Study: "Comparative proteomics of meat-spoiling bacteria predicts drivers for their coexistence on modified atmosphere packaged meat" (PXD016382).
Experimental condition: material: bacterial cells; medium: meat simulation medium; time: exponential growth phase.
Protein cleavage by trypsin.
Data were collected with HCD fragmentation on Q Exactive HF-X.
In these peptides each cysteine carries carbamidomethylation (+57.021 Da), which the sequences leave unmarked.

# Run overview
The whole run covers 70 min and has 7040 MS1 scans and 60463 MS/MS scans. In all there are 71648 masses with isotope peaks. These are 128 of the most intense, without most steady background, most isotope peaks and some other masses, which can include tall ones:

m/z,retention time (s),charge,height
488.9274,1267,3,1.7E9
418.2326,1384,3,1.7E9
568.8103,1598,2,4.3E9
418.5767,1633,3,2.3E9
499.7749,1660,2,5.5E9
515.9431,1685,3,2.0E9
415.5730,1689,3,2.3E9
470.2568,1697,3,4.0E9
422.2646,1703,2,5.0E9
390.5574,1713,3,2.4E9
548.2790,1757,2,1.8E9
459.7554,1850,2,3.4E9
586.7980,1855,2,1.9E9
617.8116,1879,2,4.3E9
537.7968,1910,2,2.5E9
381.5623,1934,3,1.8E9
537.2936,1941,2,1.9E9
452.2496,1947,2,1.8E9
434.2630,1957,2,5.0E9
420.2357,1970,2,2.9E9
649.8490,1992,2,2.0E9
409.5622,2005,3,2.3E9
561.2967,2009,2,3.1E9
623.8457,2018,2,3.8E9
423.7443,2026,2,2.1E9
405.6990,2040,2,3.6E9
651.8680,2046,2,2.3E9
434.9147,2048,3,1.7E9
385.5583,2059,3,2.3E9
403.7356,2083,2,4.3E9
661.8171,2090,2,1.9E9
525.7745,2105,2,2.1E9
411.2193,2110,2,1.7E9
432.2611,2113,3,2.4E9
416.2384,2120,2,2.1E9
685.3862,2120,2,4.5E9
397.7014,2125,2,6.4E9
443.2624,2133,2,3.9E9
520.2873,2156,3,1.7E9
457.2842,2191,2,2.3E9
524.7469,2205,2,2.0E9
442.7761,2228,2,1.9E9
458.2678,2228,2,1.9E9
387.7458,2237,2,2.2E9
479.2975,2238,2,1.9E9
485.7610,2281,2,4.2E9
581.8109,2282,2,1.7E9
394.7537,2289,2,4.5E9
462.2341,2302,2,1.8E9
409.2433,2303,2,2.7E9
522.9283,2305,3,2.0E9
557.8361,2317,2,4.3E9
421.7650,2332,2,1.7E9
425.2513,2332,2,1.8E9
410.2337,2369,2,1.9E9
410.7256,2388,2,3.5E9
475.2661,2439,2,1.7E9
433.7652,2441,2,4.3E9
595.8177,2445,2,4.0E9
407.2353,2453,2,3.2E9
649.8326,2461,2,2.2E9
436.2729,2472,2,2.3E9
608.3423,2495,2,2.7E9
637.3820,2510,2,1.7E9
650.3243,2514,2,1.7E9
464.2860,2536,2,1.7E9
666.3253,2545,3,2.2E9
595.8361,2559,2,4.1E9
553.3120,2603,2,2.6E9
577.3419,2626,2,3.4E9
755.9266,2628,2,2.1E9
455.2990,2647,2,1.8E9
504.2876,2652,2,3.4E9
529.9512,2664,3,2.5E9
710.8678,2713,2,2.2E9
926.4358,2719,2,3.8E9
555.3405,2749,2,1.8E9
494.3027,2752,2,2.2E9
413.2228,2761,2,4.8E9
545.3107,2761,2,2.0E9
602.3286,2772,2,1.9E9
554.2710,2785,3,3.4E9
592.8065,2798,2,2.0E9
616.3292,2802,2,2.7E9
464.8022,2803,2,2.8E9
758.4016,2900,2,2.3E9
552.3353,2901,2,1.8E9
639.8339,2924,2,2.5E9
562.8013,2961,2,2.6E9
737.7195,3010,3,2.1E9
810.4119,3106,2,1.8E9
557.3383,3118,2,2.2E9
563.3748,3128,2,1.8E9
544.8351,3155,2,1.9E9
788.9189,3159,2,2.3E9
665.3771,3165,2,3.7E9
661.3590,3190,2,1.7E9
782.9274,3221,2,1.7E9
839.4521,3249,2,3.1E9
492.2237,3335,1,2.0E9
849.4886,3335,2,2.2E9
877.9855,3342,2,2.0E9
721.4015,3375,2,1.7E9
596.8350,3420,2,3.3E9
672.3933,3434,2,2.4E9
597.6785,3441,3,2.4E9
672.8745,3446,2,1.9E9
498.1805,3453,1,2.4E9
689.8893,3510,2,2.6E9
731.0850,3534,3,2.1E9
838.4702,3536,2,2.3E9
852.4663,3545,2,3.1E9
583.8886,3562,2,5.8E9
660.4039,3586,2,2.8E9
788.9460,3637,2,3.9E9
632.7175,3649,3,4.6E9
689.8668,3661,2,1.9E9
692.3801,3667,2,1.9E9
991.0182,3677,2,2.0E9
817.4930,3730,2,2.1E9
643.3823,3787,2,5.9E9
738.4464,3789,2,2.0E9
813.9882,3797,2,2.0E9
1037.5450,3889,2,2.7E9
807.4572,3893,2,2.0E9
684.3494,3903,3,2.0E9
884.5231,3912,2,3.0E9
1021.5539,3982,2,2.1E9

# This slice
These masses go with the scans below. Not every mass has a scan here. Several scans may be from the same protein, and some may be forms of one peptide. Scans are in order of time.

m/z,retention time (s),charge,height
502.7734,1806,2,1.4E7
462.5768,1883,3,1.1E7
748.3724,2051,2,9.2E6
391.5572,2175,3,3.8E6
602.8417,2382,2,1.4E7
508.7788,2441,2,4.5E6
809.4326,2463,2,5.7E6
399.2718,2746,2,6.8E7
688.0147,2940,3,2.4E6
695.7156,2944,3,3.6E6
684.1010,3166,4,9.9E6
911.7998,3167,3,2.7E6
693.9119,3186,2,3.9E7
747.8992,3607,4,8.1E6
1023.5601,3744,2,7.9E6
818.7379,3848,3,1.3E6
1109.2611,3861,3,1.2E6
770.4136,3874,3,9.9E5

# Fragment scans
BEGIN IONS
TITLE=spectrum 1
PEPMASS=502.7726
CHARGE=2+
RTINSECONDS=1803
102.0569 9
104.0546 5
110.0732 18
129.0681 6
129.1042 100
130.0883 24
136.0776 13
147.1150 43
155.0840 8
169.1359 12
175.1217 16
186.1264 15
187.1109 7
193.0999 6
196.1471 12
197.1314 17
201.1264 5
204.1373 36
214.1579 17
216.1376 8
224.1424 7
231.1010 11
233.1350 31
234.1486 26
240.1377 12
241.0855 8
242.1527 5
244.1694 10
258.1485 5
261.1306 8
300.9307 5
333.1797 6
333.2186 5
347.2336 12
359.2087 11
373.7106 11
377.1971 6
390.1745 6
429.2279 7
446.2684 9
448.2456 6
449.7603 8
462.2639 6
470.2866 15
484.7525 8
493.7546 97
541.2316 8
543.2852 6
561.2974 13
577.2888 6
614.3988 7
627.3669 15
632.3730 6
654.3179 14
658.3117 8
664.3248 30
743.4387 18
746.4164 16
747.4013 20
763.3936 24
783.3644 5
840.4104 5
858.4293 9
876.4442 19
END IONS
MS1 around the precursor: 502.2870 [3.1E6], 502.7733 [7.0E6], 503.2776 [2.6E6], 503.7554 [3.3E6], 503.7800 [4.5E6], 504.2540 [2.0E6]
Peptide candidates:
- QIVSEDVSK: 99%
Protein: Penicillin-binding protein (CNY62_03345, A0A1D2LJQ6)
Peak annotations: y1+ at 147.1150, y2+ at 234.1486, y3+ at 333.2186, y4+ at 448.2456, y5+ at 577.2888, y6+ at 664.3248, y7+ at 763.3936, b2+ at 242.1527, b8+ at 858.4293, y1-H2O+ at 129.1042, y1-NH3+ at 130.0883, y2-H2O+ at 216.1376, b2-H2O+ at 224.1424, b6-H2O+ at 654.3179, b8-H2O+ at 840.4104, a2+ at 214.1579, E immonium at 102.0569

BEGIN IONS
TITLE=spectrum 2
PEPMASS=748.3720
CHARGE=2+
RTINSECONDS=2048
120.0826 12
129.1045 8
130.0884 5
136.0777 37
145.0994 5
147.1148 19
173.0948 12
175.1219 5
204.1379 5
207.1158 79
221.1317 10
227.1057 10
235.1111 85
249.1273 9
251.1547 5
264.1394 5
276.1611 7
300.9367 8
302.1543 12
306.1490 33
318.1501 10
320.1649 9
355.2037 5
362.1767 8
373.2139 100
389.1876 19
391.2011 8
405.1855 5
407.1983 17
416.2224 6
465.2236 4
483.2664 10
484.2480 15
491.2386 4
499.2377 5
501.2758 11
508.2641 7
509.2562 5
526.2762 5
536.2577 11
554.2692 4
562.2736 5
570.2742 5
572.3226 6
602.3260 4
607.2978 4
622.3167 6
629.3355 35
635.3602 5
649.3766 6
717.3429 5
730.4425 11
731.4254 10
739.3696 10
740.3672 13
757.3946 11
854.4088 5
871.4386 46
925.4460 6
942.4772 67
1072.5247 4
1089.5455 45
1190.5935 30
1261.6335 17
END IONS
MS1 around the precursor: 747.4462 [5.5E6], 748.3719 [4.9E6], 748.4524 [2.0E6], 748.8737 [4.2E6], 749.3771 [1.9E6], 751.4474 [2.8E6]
Peptide candidates:
- AYATFANQGAQPEK: 99%
Protein: Penicillin-binding protein (CNY62_03345, A0A1D2LJQ6)
Peak annotations: y1+ at 147.1148, y2+ at 276.1611, y3+ at 373.2139, y4+ at 501.2758, y6+ at 629.3355, y7+ at 757.3946, y8+ at 871.4386, y9+ at 942.4772, y10+ at 1089.5455, y11+ at 1190.5935, y12+ at 1261.6335, b2+ at 235.1111, b3+ at 306.1490, b4+ at 407.1983, b5+ at 554.2692, y1-H2O+ at 129.1045, y1-NH3+ at 130.0884, y3-H2O+ at 355.2037, y4-H2O+ at 483.2664, y4-NH3+ at 484.2480, y7-NH3+ at 740.3672, y8-NH3+ at 854.4088, y9-NH3+ at 925.4460, y10-NH3+ at 1072.5247, y12-H2O++ at 622.3167, b4-H2O+ at 389.1876, b5-H2O+ at 536.2577, b6-H2O+ at 607.2978, a2+ at 207.1158, a5+ at 526.2762, precursor-H2O++ at 739.3696, internal-AT-CO at 145.0994, internal-AT at 173.0948, internal-TF-CO at 221.1317, internal-PE at 227.1057, internal-TF at 249.1273, internal-ATF-H2O at 302.1543, internal-ATF at 320.1649, internal-ATFA at 391.2011, F immonium at 120.0826, Y immonium at 136.0777

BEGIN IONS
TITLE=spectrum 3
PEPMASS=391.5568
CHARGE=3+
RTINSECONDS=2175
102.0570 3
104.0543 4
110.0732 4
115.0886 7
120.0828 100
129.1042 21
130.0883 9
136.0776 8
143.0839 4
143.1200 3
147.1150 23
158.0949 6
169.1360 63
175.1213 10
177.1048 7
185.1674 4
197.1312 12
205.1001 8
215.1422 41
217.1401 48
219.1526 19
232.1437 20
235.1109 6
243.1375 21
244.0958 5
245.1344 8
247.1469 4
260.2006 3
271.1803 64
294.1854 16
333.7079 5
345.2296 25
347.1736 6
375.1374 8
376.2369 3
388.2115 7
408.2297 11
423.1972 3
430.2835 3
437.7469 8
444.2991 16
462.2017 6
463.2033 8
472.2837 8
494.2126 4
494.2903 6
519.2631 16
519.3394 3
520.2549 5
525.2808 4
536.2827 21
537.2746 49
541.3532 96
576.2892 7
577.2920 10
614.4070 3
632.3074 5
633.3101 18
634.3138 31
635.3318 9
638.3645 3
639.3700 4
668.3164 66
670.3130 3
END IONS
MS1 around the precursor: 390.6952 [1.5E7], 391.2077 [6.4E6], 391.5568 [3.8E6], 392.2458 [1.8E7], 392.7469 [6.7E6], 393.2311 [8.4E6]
Peptide candidates:
- NALVSIEDRR: 90%
Protein: Penicillin-binding protein (CNY62_03345, A0A1D2LJQ6)
Peak annotations: y1+ at 175.1213, y6++ at 388.2115, y7++ at 437.7469, y8++ at 494.2903, a2+ at 158.0949, a3+ at 271.1803

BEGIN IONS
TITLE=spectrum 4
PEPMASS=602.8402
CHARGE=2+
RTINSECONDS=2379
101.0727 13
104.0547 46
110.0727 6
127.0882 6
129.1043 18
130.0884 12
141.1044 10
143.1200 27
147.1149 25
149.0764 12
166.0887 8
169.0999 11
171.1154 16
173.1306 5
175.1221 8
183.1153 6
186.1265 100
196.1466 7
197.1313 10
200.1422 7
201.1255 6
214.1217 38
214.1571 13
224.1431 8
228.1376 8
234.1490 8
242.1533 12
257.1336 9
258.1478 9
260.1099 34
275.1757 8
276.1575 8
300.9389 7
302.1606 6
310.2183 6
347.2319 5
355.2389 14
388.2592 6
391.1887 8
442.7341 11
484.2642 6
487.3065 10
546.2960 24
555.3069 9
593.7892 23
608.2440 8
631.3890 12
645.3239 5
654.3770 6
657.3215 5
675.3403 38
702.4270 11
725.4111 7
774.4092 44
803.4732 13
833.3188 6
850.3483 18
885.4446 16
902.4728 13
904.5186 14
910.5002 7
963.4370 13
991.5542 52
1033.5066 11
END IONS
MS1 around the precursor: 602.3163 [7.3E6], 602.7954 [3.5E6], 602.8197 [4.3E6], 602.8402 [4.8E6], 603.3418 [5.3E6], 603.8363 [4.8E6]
Peptide candidates:
- NVSTTAGNILSK: 99%
Protein: Penicillin-binding protein (CNY62_03345, A0A1D2LJQ6)
Peak annotations: y1+ at 147.1149, y2+ at 234.1490, y3+ at 347.2319, y6+ at 631.3890, y7+ at 702.4270, y8+ at 803.4732, y9+ at 904.5186, y10+ at 991.5542, b2+ at 214.1217, y1-H2O+ at 129.1043, y1-NH3+ at 130.0884, a2+ at 186.1265
Likely interfering peptide: GLMQVEGDQVK, charge 2, m/z 602.31; its peaks: b2+ at 171.1154, y5+ at 546.2960, y6+ at 675.3403, y7+ at 774.4092, y8+ at 902.4728, y9+ at 1033.5066

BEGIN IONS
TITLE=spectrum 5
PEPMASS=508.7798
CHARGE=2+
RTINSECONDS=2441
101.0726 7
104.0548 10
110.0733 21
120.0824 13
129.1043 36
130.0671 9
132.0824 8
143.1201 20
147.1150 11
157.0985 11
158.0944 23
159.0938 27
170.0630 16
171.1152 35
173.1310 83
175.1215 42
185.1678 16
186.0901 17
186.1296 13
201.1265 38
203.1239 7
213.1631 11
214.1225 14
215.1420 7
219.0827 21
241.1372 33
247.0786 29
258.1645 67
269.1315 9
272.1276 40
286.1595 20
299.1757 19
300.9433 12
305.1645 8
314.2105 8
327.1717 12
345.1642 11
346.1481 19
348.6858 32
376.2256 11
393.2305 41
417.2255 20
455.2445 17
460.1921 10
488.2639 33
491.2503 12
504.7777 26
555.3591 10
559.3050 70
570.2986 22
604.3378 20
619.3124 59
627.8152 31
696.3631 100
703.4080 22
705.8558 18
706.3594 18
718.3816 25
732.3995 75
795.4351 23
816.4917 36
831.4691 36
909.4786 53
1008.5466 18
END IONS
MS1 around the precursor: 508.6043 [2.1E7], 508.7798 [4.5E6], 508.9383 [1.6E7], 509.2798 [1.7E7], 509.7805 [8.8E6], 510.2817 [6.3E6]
Peptide candidates:
- NALVSIEDR: 90%
Protein: Penicillin-binding protein (CNY62_03345, A0A1D2LJQ6)
Peak annotations: y1+ at 175.1215, y5+ at 619.3124, y6+ at 718.3816, y7+ at 831.4691, b2+ at 186.0901, b3+ at 299.1757, a2+ at 158.0944
Likely interfering peptide: LGVDMVNVHAAGGQR, charge 3, m/z 508.61; its peaks: b2+ at 171.1152, y4+ at 417.2255, y5+ at 488.2639, y6+ at 559.3050, y7+ at 696.3631, y8+ at 795.4351, y9+ at 909.4786, y10+ at 1008.5466

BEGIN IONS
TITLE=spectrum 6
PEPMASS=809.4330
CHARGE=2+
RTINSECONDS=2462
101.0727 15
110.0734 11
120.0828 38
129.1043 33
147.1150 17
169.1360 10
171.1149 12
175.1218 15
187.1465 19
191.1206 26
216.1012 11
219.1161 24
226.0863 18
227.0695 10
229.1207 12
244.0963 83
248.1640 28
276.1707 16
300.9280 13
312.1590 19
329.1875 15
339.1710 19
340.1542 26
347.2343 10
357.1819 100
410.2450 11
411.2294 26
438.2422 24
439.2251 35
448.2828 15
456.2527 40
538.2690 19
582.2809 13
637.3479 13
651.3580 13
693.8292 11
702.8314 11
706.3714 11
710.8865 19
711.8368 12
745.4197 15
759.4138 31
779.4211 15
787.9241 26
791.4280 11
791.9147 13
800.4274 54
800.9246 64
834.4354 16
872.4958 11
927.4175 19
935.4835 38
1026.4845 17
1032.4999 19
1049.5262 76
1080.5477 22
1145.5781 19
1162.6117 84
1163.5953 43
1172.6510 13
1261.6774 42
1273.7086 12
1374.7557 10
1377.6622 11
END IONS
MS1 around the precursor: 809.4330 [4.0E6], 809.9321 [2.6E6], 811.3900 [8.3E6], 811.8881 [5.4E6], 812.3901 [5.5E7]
Peptide candidates:
- QDIVLNTQEETVTK: 99%
Protein: Penicillin-binding protein (CNY62_03345, A0A1D2LJQ6)
Peak annotations: y1+ at 147.1150, y2+ at 248.1640, y3+ at 347.2343, y4+ at 448.2828, y6+ at 706.3714, y7+ at 834.4354, y8+ at 935.4835, y9+ at 1049.5262, y10+ at 1162.6117, y11+ at 1261.6774, y12+ at 1374.7557, b2+ at 244.0963, b3+ at 357.1819, b4+ at 456.2527, y1-H2O+ at 129.1043, y9-NH3+ at 1032.4999, y10-NH3+ at 1145.5781, b2-H2O+ at 226.0863, b2-NH3+ at 227.0695, b3-H2O+ at 339.1710, b3-NH3+ at 340.1542, b4-H2O+ at 438.2422, b4-NH3+ at 439.2251, a1+ at 101.0727, a2+ at 216.1012, a3+ at 329.1875, precursor-H2O++ at 800.4274, precursor-NH3++ at 800.9246, internal-DI at 229.1207

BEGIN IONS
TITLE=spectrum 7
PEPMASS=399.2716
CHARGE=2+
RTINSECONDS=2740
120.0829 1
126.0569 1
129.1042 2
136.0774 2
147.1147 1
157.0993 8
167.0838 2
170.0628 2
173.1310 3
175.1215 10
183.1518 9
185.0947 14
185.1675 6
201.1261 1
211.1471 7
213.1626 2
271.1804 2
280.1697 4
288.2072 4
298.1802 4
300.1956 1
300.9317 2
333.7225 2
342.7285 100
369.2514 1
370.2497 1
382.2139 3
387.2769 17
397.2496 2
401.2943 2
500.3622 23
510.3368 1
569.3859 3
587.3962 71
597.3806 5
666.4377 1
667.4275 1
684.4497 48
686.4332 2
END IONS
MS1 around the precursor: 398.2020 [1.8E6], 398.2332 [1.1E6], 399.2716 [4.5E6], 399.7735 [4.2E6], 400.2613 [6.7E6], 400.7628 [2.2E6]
Peptide candidates:
- IPSIVIR: 98%
Protein: 5'-methylthioadenosine/S-adenosylhomocysteine nucleosidase (mtnN, A0A1D2L038)
Peak annotations: y1+ at 175.1215, y2+ at 288.2072, y3+ at 387.2769, y4+ at 500.3622, y5+ at 587.3962, y6+ at 684.4497, y6++ at 342.7285, b2+ at 211.1471, b3+ at 298.1802, b5+ at 510.3368, y2-NH3+ at 271.1804, y3-NH3+ at 370.2497, y5-H2O+ at 569.3859, y6-H2O+ at 666.4377, y6-NH3+ at 667.4275, y6-H2O++ at 333.7225, b3-H2O+ at 280.1697, a2+ at 183.1518, internal-PS-CO at 157.0993, internal-PS-H2O at 167.0838, internal-SI-CO at 173.1310, internal-PS at 185.0947, internal-IV-CO at 185.1675, internal-SI at 201.1261, internal-IV at 213.1626, internal-SIV at 300.1956, internal-PSIV at 397.2496

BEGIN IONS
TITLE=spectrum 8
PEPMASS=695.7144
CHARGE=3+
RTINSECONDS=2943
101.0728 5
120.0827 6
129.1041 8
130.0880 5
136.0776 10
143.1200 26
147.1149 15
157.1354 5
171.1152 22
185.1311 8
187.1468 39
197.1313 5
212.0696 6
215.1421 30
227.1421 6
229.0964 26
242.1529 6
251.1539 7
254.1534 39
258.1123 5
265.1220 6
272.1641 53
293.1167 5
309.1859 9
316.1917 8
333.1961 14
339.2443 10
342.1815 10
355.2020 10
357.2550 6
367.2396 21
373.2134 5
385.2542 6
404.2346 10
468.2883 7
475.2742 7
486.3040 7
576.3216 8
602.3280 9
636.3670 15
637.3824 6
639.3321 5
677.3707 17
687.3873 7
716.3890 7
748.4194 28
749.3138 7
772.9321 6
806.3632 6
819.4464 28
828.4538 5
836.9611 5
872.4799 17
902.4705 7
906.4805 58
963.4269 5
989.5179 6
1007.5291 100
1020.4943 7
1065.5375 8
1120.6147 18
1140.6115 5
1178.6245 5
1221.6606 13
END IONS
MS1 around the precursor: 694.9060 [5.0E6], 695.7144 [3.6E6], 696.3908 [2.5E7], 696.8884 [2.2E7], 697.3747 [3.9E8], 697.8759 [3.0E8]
Peptide candidates:
- NNIAQIYNNYLKPINHR: 90%
Protein: Penicillin-binding protein (CNY62_03345, A0A1D2LJQ6)
Peak annotations: y5+ at 636.3670, y11++ at 716.3890, y12++ at 772.9321, y13++ at 836.9611, y14++ at 872.4799, b2+ at 229.0964, b3+ at 342.1815, y13-NH3++ at 828.4538, b2-NH3+ at 212.0696, Q immonium at 101.0728, Y immonium at 136.0776
Likely interfering peptide: GITITSAATTAAWK, charge 2, m/z 696.39; its peaks: y1+ at 147.1149, b2+ at 171.1152, b3+ at 272.1641, y2+ at 333.1961, y3+ at 404.2346, y4+ at 475.2742, y5+ at 576.3216, y6+ at 677.3707, y8+ at 819.4464, y9+ at 906.4805, y10+ at 1007.5291, y11+ at 1120.6147, y12+ at 1221.6606

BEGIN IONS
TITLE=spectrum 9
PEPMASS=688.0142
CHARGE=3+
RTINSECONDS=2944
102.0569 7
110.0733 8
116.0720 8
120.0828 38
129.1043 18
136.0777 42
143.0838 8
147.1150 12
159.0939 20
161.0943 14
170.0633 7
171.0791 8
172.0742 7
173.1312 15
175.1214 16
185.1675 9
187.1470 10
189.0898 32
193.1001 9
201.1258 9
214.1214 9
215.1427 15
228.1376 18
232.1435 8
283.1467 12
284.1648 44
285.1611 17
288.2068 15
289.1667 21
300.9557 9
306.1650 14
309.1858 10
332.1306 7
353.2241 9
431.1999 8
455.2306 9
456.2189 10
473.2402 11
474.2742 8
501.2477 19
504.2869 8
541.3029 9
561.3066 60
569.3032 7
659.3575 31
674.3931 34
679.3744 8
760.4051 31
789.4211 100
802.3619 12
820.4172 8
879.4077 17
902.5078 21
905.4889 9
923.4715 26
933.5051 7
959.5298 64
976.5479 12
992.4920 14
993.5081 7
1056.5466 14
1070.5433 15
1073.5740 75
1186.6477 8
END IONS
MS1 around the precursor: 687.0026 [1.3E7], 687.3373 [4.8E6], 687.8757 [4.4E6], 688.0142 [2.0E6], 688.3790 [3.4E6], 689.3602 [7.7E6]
Peptide candidates:
- EEHQIANGLFYTGQLEGR: 90%
Protein: 5'-methylthioadenosine/S-adenosylhomocysteine nucleosidase (mtnN, A0A1D2L038)
Peak annotations: y1+ at 175.1214, y2+ at 232.1435, y4+ at 474.2742, y6+ at 659.3575, y7+ at 760.4051, y8+ at 923.4715, y9+ at 1070.5433, b8+ at 879.4077, b9+ at 992.4920, b8-H2O++ at 431.1999, a1+ at 102.0569, internal-NGL at 285.1611, H immonium at 110.0733, F immonium at 120.0828, Y immonium at 136.0777

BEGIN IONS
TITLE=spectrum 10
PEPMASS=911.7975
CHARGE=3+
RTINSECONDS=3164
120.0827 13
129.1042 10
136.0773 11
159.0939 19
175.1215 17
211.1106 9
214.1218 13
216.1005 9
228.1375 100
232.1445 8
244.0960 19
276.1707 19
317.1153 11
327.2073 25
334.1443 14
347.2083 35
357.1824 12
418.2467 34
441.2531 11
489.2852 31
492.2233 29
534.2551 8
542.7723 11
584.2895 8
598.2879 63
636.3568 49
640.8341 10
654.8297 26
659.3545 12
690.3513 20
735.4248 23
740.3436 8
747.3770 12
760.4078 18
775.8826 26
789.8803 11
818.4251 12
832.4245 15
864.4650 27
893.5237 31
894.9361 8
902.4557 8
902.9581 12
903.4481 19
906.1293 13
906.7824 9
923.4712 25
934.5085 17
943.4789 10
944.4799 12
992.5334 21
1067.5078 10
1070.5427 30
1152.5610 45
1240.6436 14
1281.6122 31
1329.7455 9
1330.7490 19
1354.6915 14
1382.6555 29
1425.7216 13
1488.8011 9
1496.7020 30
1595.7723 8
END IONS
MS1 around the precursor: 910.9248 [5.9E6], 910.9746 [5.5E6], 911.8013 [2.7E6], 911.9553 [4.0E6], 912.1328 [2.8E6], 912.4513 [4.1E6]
Against scan 9, this peptide measures about 671.35 Da heavier. Shared peaks include scan 9's y1+, y2+, y6+, y7+, y8+ and y9+.
Peptide candidates:
- GMLVDREEHQIANGLFYTGQLEGR: 99%
Protein: 5'-methylthioadenosine/S-adenosylhomocysteine nucleosidase (mtnN, A0A1D2L038)
Peak annotations: y1+ at 175.1215, y2+ at 232.1445, y6+ at 659.3545, y7+ at 760.4078, y8+ at 923.4712, y9+ at 1070.5427, y11+ at 1240.6436, y12+ at 1354.6915, y13+ at 1425.7216, b9+ at 1067.5078, b9++ at 534.2551, b10++ at 598.2879, b11++ at 654.8297, b12++ at 690.3513, b13++ at 747.3770, b14++ at 775.8826, b15++ at 832.4245, precursor-NH3+++ at 906.1293, F immonium at 120.0827, Y immonium at 136.0773

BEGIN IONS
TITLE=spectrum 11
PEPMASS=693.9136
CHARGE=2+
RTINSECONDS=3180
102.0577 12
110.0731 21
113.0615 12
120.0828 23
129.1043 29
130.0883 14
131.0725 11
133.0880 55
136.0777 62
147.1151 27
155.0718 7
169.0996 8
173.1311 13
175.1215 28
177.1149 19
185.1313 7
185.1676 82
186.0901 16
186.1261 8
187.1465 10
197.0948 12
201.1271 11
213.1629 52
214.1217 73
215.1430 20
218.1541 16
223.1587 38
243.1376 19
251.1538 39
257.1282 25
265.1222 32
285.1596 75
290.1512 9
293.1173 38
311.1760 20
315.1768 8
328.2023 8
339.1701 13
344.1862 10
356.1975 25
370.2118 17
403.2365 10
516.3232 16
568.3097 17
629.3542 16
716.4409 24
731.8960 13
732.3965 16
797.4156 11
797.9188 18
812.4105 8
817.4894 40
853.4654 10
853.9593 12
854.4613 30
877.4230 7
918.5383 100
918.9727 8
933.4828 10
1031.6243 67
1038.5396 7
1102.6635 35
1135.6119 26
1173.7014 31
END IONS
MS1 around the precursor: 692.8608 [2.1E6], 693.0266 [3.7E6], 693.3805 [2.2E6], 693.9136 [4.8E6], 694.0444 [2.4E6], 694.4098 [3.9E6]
Peptide candidates:
- VNAALTTSILIDR: 99%
Protein: 5'-methylthioadenosine/S-adenosylhomocysteine nucleosidase (mtnN, A0A1D2L038)
Peak annotations: y1+ at 175.1215, y2+ at 290.1512, y3+ at 403.2365, y4+ at 516.3232, y6+ at 716.4409, y7+ at 817.4894, y8+ at 918.5383, y9+ at 1031.6243, y10+ at 1102.6635, y11+ at 1173.7014, b2+ at 214.1217, b3+ at 285.1596, b4+ at 356.1975, b2-NH3+ at 197.0948, b4-NH3+ at 339.1701, a2+ at 186.1261, a4+ at 328.2023, internal-NAA at 257.1282, internal-NAAL at 370.2118

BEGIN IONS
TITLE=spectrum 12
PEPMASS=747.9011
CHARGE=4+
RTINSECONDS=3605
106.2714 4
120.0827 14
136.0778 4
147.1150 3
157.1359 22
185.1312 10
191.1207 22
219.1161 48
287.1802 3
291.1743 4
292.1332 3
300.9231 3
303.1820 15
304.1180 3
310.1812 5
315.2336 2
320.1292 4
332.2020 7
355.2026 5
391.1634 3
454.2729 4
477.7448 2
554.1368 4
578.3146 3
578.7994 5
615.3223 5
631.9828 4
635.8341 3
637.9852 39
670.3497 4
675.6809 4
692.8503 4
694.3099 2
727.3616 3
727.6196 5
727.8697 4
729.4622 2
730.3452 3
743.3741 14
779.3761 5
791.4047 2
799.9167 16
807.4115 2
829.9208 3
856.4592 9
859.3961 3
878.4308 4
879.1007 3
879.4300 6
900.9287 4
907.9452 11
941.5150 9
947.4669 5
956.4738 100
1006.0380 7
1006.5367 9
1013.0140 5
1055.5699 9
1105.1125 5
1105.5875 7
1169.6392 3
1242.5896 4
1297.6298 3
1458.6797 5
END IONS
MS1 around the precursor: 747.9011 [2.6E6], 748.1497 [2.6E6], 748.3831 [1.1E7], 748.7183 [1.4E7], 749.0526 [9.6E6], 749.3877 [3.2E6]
Peptide candidates:
- AISTDYQVVEGLILTNDSFIHRPDQR at M+1: 90%
Protein: 5'-methylthioadenosine/S-adenosylhomocysteine nucleosidase (mtnN, A0A1D2L038)
Peak annotations: y2+ at 303.1820, y9++ at 578.3146, y11++ at 692.8503, y12++ at 743.3741, y13++ at 799.9167, y14++ at 856.4592, y16++ at 941.5150, y17++ at 1006.0380, y18++ at 1055.5699, y19++ at 1105.1125, b2+ at 185.1312, b7+ at 779.3761, b8+ at 878.4308, y6-NH3+ at 791.4047, b4-H2O+ at 355.2026, a2+ at 157.1359, internal-STD at 304.1180, F immonium at 120.0827, Y immonium at 136.0778, b8+ isotope at 879.4300, y17++ isotope at 1006.5367

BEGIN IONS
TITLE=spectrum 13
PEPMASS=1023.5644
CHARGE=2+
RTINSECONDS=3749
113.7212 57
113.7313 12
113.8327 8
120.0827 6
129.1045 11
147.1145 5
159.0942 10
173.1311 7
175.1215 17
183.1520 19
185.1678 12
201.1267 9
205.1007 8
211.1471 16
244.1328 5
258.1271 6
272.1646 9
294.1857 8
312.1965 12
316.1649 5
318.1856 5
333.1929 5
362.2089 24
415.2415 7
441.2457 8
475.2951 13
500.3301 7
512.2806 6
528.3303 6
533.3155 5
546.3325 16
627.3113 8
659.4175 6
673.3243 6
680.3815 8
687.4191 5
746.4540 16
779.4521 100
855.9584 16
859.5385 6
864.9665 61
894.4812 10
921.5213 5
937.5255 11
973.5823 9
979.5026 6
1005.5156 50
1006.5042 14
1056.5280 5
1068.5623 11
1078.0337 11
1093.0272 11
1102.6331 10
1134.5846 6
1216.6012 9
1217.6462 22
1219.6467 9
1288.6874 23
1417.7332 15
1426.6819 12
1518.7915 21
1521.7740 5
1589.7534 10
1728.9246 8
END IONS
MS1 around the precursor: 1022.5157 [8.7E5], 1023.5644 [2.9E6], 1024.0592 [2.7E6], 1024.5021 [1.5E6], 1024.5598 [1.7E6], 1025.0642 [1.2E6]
Peptide candidates:
- FGLPLTEADENLSLALGGTK: 90%
Protein: Penicillin-binding protein (CNY62_03345, A0A1D2LJQ6)
Peak annotations: y1+ at 147.1145, y4+ at 362.2089, y5+ at 475.2951, y6+ at 546.3325, y7+ at 659.4175, y8+ at 746.4540, y9+ at 859.5385, y10+ at 973.5823, y11+ at 1102.6331, y12+ at 1217.6462, y13+ at 1288.6874, y14+ at 1417.7332, y15+ at 1518.7915, y17+ at 1728.9246, y17++ at 864.9665, b2+ at 205.1007, b3+ at 318.1856, b4+ at 415.2415, b5+ at 528.3303, y1-H2O+ at 129.1045, y17-H2O++ at 855.9584, a5+ at 500.3301, internal-PLT-H2O at 294.1857, internal-PLT at 312.1965, internal-PLTEA at 512.2806, internal-PLTEAD at 627.3113, F immonium at 120.0827
Likely interfering peptide: TVAWYDNEMSYTAQLVR, charge 2, m/z 1024.00; its peaks: y1+ at 175.1215, b2+ at 201.1267, b3+ at 272.1646, y8+ at 937.5255, y9+ at 1068.5623, y12+ at 1426.6819, y13+ at 1589.7534

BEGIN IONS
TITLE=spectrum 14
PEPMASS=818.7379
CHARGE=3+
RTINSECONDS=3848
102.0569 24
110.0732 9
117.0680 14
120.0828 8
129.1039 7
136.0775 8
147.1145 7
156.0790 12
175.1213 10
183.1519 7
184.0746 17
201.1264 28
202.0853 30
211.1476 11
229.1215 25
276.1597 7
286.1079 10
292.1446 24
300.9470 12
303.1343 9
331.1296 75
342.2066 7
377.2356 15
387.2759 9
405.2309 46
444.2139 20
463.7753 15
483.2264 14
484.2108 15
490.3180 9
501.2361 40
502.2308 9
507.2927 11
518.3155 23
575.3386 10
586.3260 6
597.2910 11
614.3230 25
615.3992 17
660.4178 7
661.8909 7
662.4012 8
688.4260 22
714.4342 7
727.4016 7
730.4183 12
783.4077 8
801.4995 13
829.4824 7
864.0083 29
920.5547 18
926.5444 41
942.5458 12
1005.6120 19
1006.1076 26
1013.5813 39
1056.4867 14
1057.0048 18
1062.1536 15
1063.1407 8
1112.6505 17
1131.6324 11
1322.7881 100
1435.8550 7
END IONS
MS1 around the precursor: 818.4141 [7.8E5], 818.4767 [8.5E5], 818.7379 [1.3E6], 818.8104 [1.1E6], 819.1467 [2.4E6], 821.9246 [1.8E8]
Peptide candidates: no confident match

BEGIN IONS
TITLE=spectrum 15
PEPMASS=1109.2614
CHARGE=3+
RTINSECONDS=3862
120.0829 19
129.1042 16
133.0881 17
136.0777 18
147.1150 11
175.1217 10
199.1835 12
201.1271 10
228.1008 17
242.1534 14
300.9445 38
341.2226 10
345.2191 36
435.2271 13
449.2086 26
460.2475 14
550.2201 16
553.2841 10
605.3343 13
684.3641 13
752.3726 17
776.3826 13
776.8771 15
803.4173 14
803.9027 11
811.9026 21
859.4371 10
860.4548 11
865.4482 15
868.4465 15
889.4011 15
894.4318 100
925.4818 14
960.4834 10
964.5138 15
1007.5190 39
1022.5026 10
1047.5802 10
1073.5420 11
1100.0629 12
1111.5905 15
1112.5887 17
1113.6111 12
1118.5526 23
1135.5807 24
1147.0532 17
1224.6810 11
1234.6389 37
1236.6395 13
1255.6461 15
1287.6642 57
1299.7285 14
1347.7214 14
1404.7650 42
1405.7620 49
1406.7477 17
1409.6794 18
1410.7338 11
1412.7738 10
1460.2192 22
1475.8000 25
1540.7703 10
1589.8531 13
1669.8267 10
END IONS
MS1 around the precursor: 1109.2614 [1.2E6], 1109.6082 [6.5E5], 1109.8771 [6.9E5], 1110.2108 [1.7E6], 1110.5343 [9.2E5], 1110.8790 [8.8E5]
Peptide candidates:
- YFNKPASDVTIEEGALLAGLVQLPSSYDPTK at M+2: 99%
Protein: Penicillin-binding protein (CNY62_03345, A0A1D2LJQ6)
Peak annotations: y1+ at 147.1150, y3+ at 345.2191, y4+ at 460.2475, y8+ at 894.4318, y9+ at 1007.5190, y10+ at 1135.5807, y11+ at 1234.6389, y12+ at 1347.7214, y13+ at 1404.7650, y14+ at 1475.8000, b4+ at 553.2841, b9+ at 1022.5026, b11+ at 1236.6395, b14++ at 776.3826, b15++ at 811.9026, b16++ at 868.4465, y1-H2O+ at 129.1042, y10-NH3+ at 1118.5526, b16-H2O++ at 859.4371, internal-VT at 201.1271, internal-QL at 242.1534, internal-LVQ at 341.2226, internal-PSSYD at 550.2201, F immonium at 120.0829, Y immonium at 136.0777, b14++ isotope at 776.8771, y13+ isotope at 1405.7620

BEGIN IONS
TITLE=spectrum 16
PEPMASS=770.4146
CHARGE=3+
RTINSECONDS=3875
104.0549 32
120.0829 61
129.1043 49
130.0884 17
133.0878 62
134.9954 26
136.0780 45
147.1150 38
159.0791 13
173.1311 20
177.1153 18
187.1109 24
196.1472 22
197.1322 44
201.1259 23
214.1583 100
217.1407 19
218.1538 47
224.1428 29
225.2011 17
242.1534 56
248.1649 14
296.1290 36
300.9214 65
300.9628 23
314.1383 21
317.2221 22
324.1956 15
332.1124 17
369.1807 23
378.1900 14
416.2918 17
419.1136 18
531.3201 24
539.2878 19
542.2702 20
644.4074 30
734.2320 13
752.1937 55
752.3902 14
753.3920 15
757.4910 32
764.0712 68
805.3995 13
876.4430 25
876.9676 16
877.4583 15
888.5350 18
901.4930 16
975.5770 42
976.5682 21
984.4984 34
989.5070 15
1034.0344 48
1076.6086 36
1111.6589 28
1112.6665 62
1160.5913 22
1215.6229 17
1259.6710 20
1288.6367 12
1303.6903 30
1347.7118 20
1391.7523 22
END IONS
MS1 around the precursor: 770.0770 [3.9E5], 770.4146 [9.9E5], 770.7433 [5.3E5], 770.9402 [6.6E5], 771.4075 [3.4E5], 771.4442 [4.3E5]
Peptide candidates:
- QIVSEDVSKDMTSMLLDVVAK at M+1: 99%
Protein: Penicillin-binding protein (CNY62_03345, A0A1D2LJQ6)
Peak annotations: y1+ at 147.1150, y2+ at 218.1538, y3+ at 317.2221, y4+ at 416.2918, y5+ at 531.3201, y6+ at 644.4074, y7+ at 757.4910, y8+ at 888.5350, y9+ at 975.5770, y10+ at 1076.6086, y18++ at 984.4984, y19++ at 1034.0344, b2+ at 242.1534, y1-H2O+ at 129.1043, y1-NH3+ at 130.0884, y2-NH3+ at 201.1259, b2-H2O+ at 224.1428, b3-NH3+ at 324.1956, b5-H2O+ at 539.2878, b7-H2O+ at 753.3920, b10-H2O++ at 542.2702, a2+ at 214.1583, precursor-H2O+++ at 764.0712, internal-VS at 187.1109, internal-SED at 332.1124, M immonium at 104.0549

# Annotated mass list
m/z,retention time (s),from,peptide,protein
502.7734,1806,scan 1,QIVSEDVSK,Penicillin-binding protein (A0A1D2LJQ6)
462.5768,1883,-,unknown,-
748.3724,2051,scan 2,AYATFANQGAQPEK,Penicillin-binding protein (A0A1D2LJQ6)
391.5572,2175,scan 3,NALVSIEDRR,Penicillin-binding protein (A0A1D2LJQ6)
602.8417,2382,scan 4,NVSTTAGNILSK,Penicillin-binding protein (A0A1D2LJQ6)
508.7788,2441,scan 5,NALVSIEDR,Penicillin-binding protein (A0A1D2LJQ6)
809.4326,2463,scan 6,QDIVLNTQEETVTK,Penicillin-binding protein (A0A1D2LJQ6)
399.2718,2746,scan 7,IPSIVIR,mtnN
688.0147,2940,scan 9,EEHQIANGLFYTGQLEGR,mtnN
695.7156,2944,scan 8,NNIAQIYNNYLKPINHR,Penicillin-binding protein (A0A1D2LJQ6)
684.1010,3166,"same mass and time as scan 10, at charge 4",GMLVDREEHQIANGLFYTGQLEGR,mtnN
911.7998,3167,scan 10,GMLVDREEHQIANGLFYTGQLEGR,mtnN
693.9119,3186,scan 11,VNAALTTSILIDR,mtnN
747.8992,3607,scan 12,AISTDYQVVEGLILTNDSFIHRPDQR at M+1,mtnN
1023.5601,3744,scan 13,FGLPLTEADENLSLALGGTK,Penicillin-binding protein (A0A1D2LJQ6)
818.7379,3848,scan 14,unknown,-
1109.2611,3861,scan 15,YFNKPASDVTIEEGALLAGLVQLPSSYDPTK at M+2,Penicillin-binding protein (A0A1D2LJQ6)
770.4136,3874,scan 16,QIVSEDVSKDMTSMLLDVVAK at M+1,Penicillin-binding protein (A0A1D2LJQ6)

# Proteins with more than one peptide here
- Scans 1, 2, 3, 4, 5, 6, 8, 13, 15 and 16: 10 peptides of Penicillin-binding protein (CNY62_03345, A0A1D2LJQ6). These scans cover residues 5-21, 102-111, 205-235, 268-281, 463-482, 493-506, 531-551 and 616-627 of its 699 residues.
- Scans 7, 9, 10, 11 and 12: 5 peptides of 5'-methylthioadenosine/S-adenosylhomocysteine nucleosidase (mtnN, A0A1D2L038). These scans cover residues 18-41, 53-65, 135-160 and 189-195 of its 232 residues.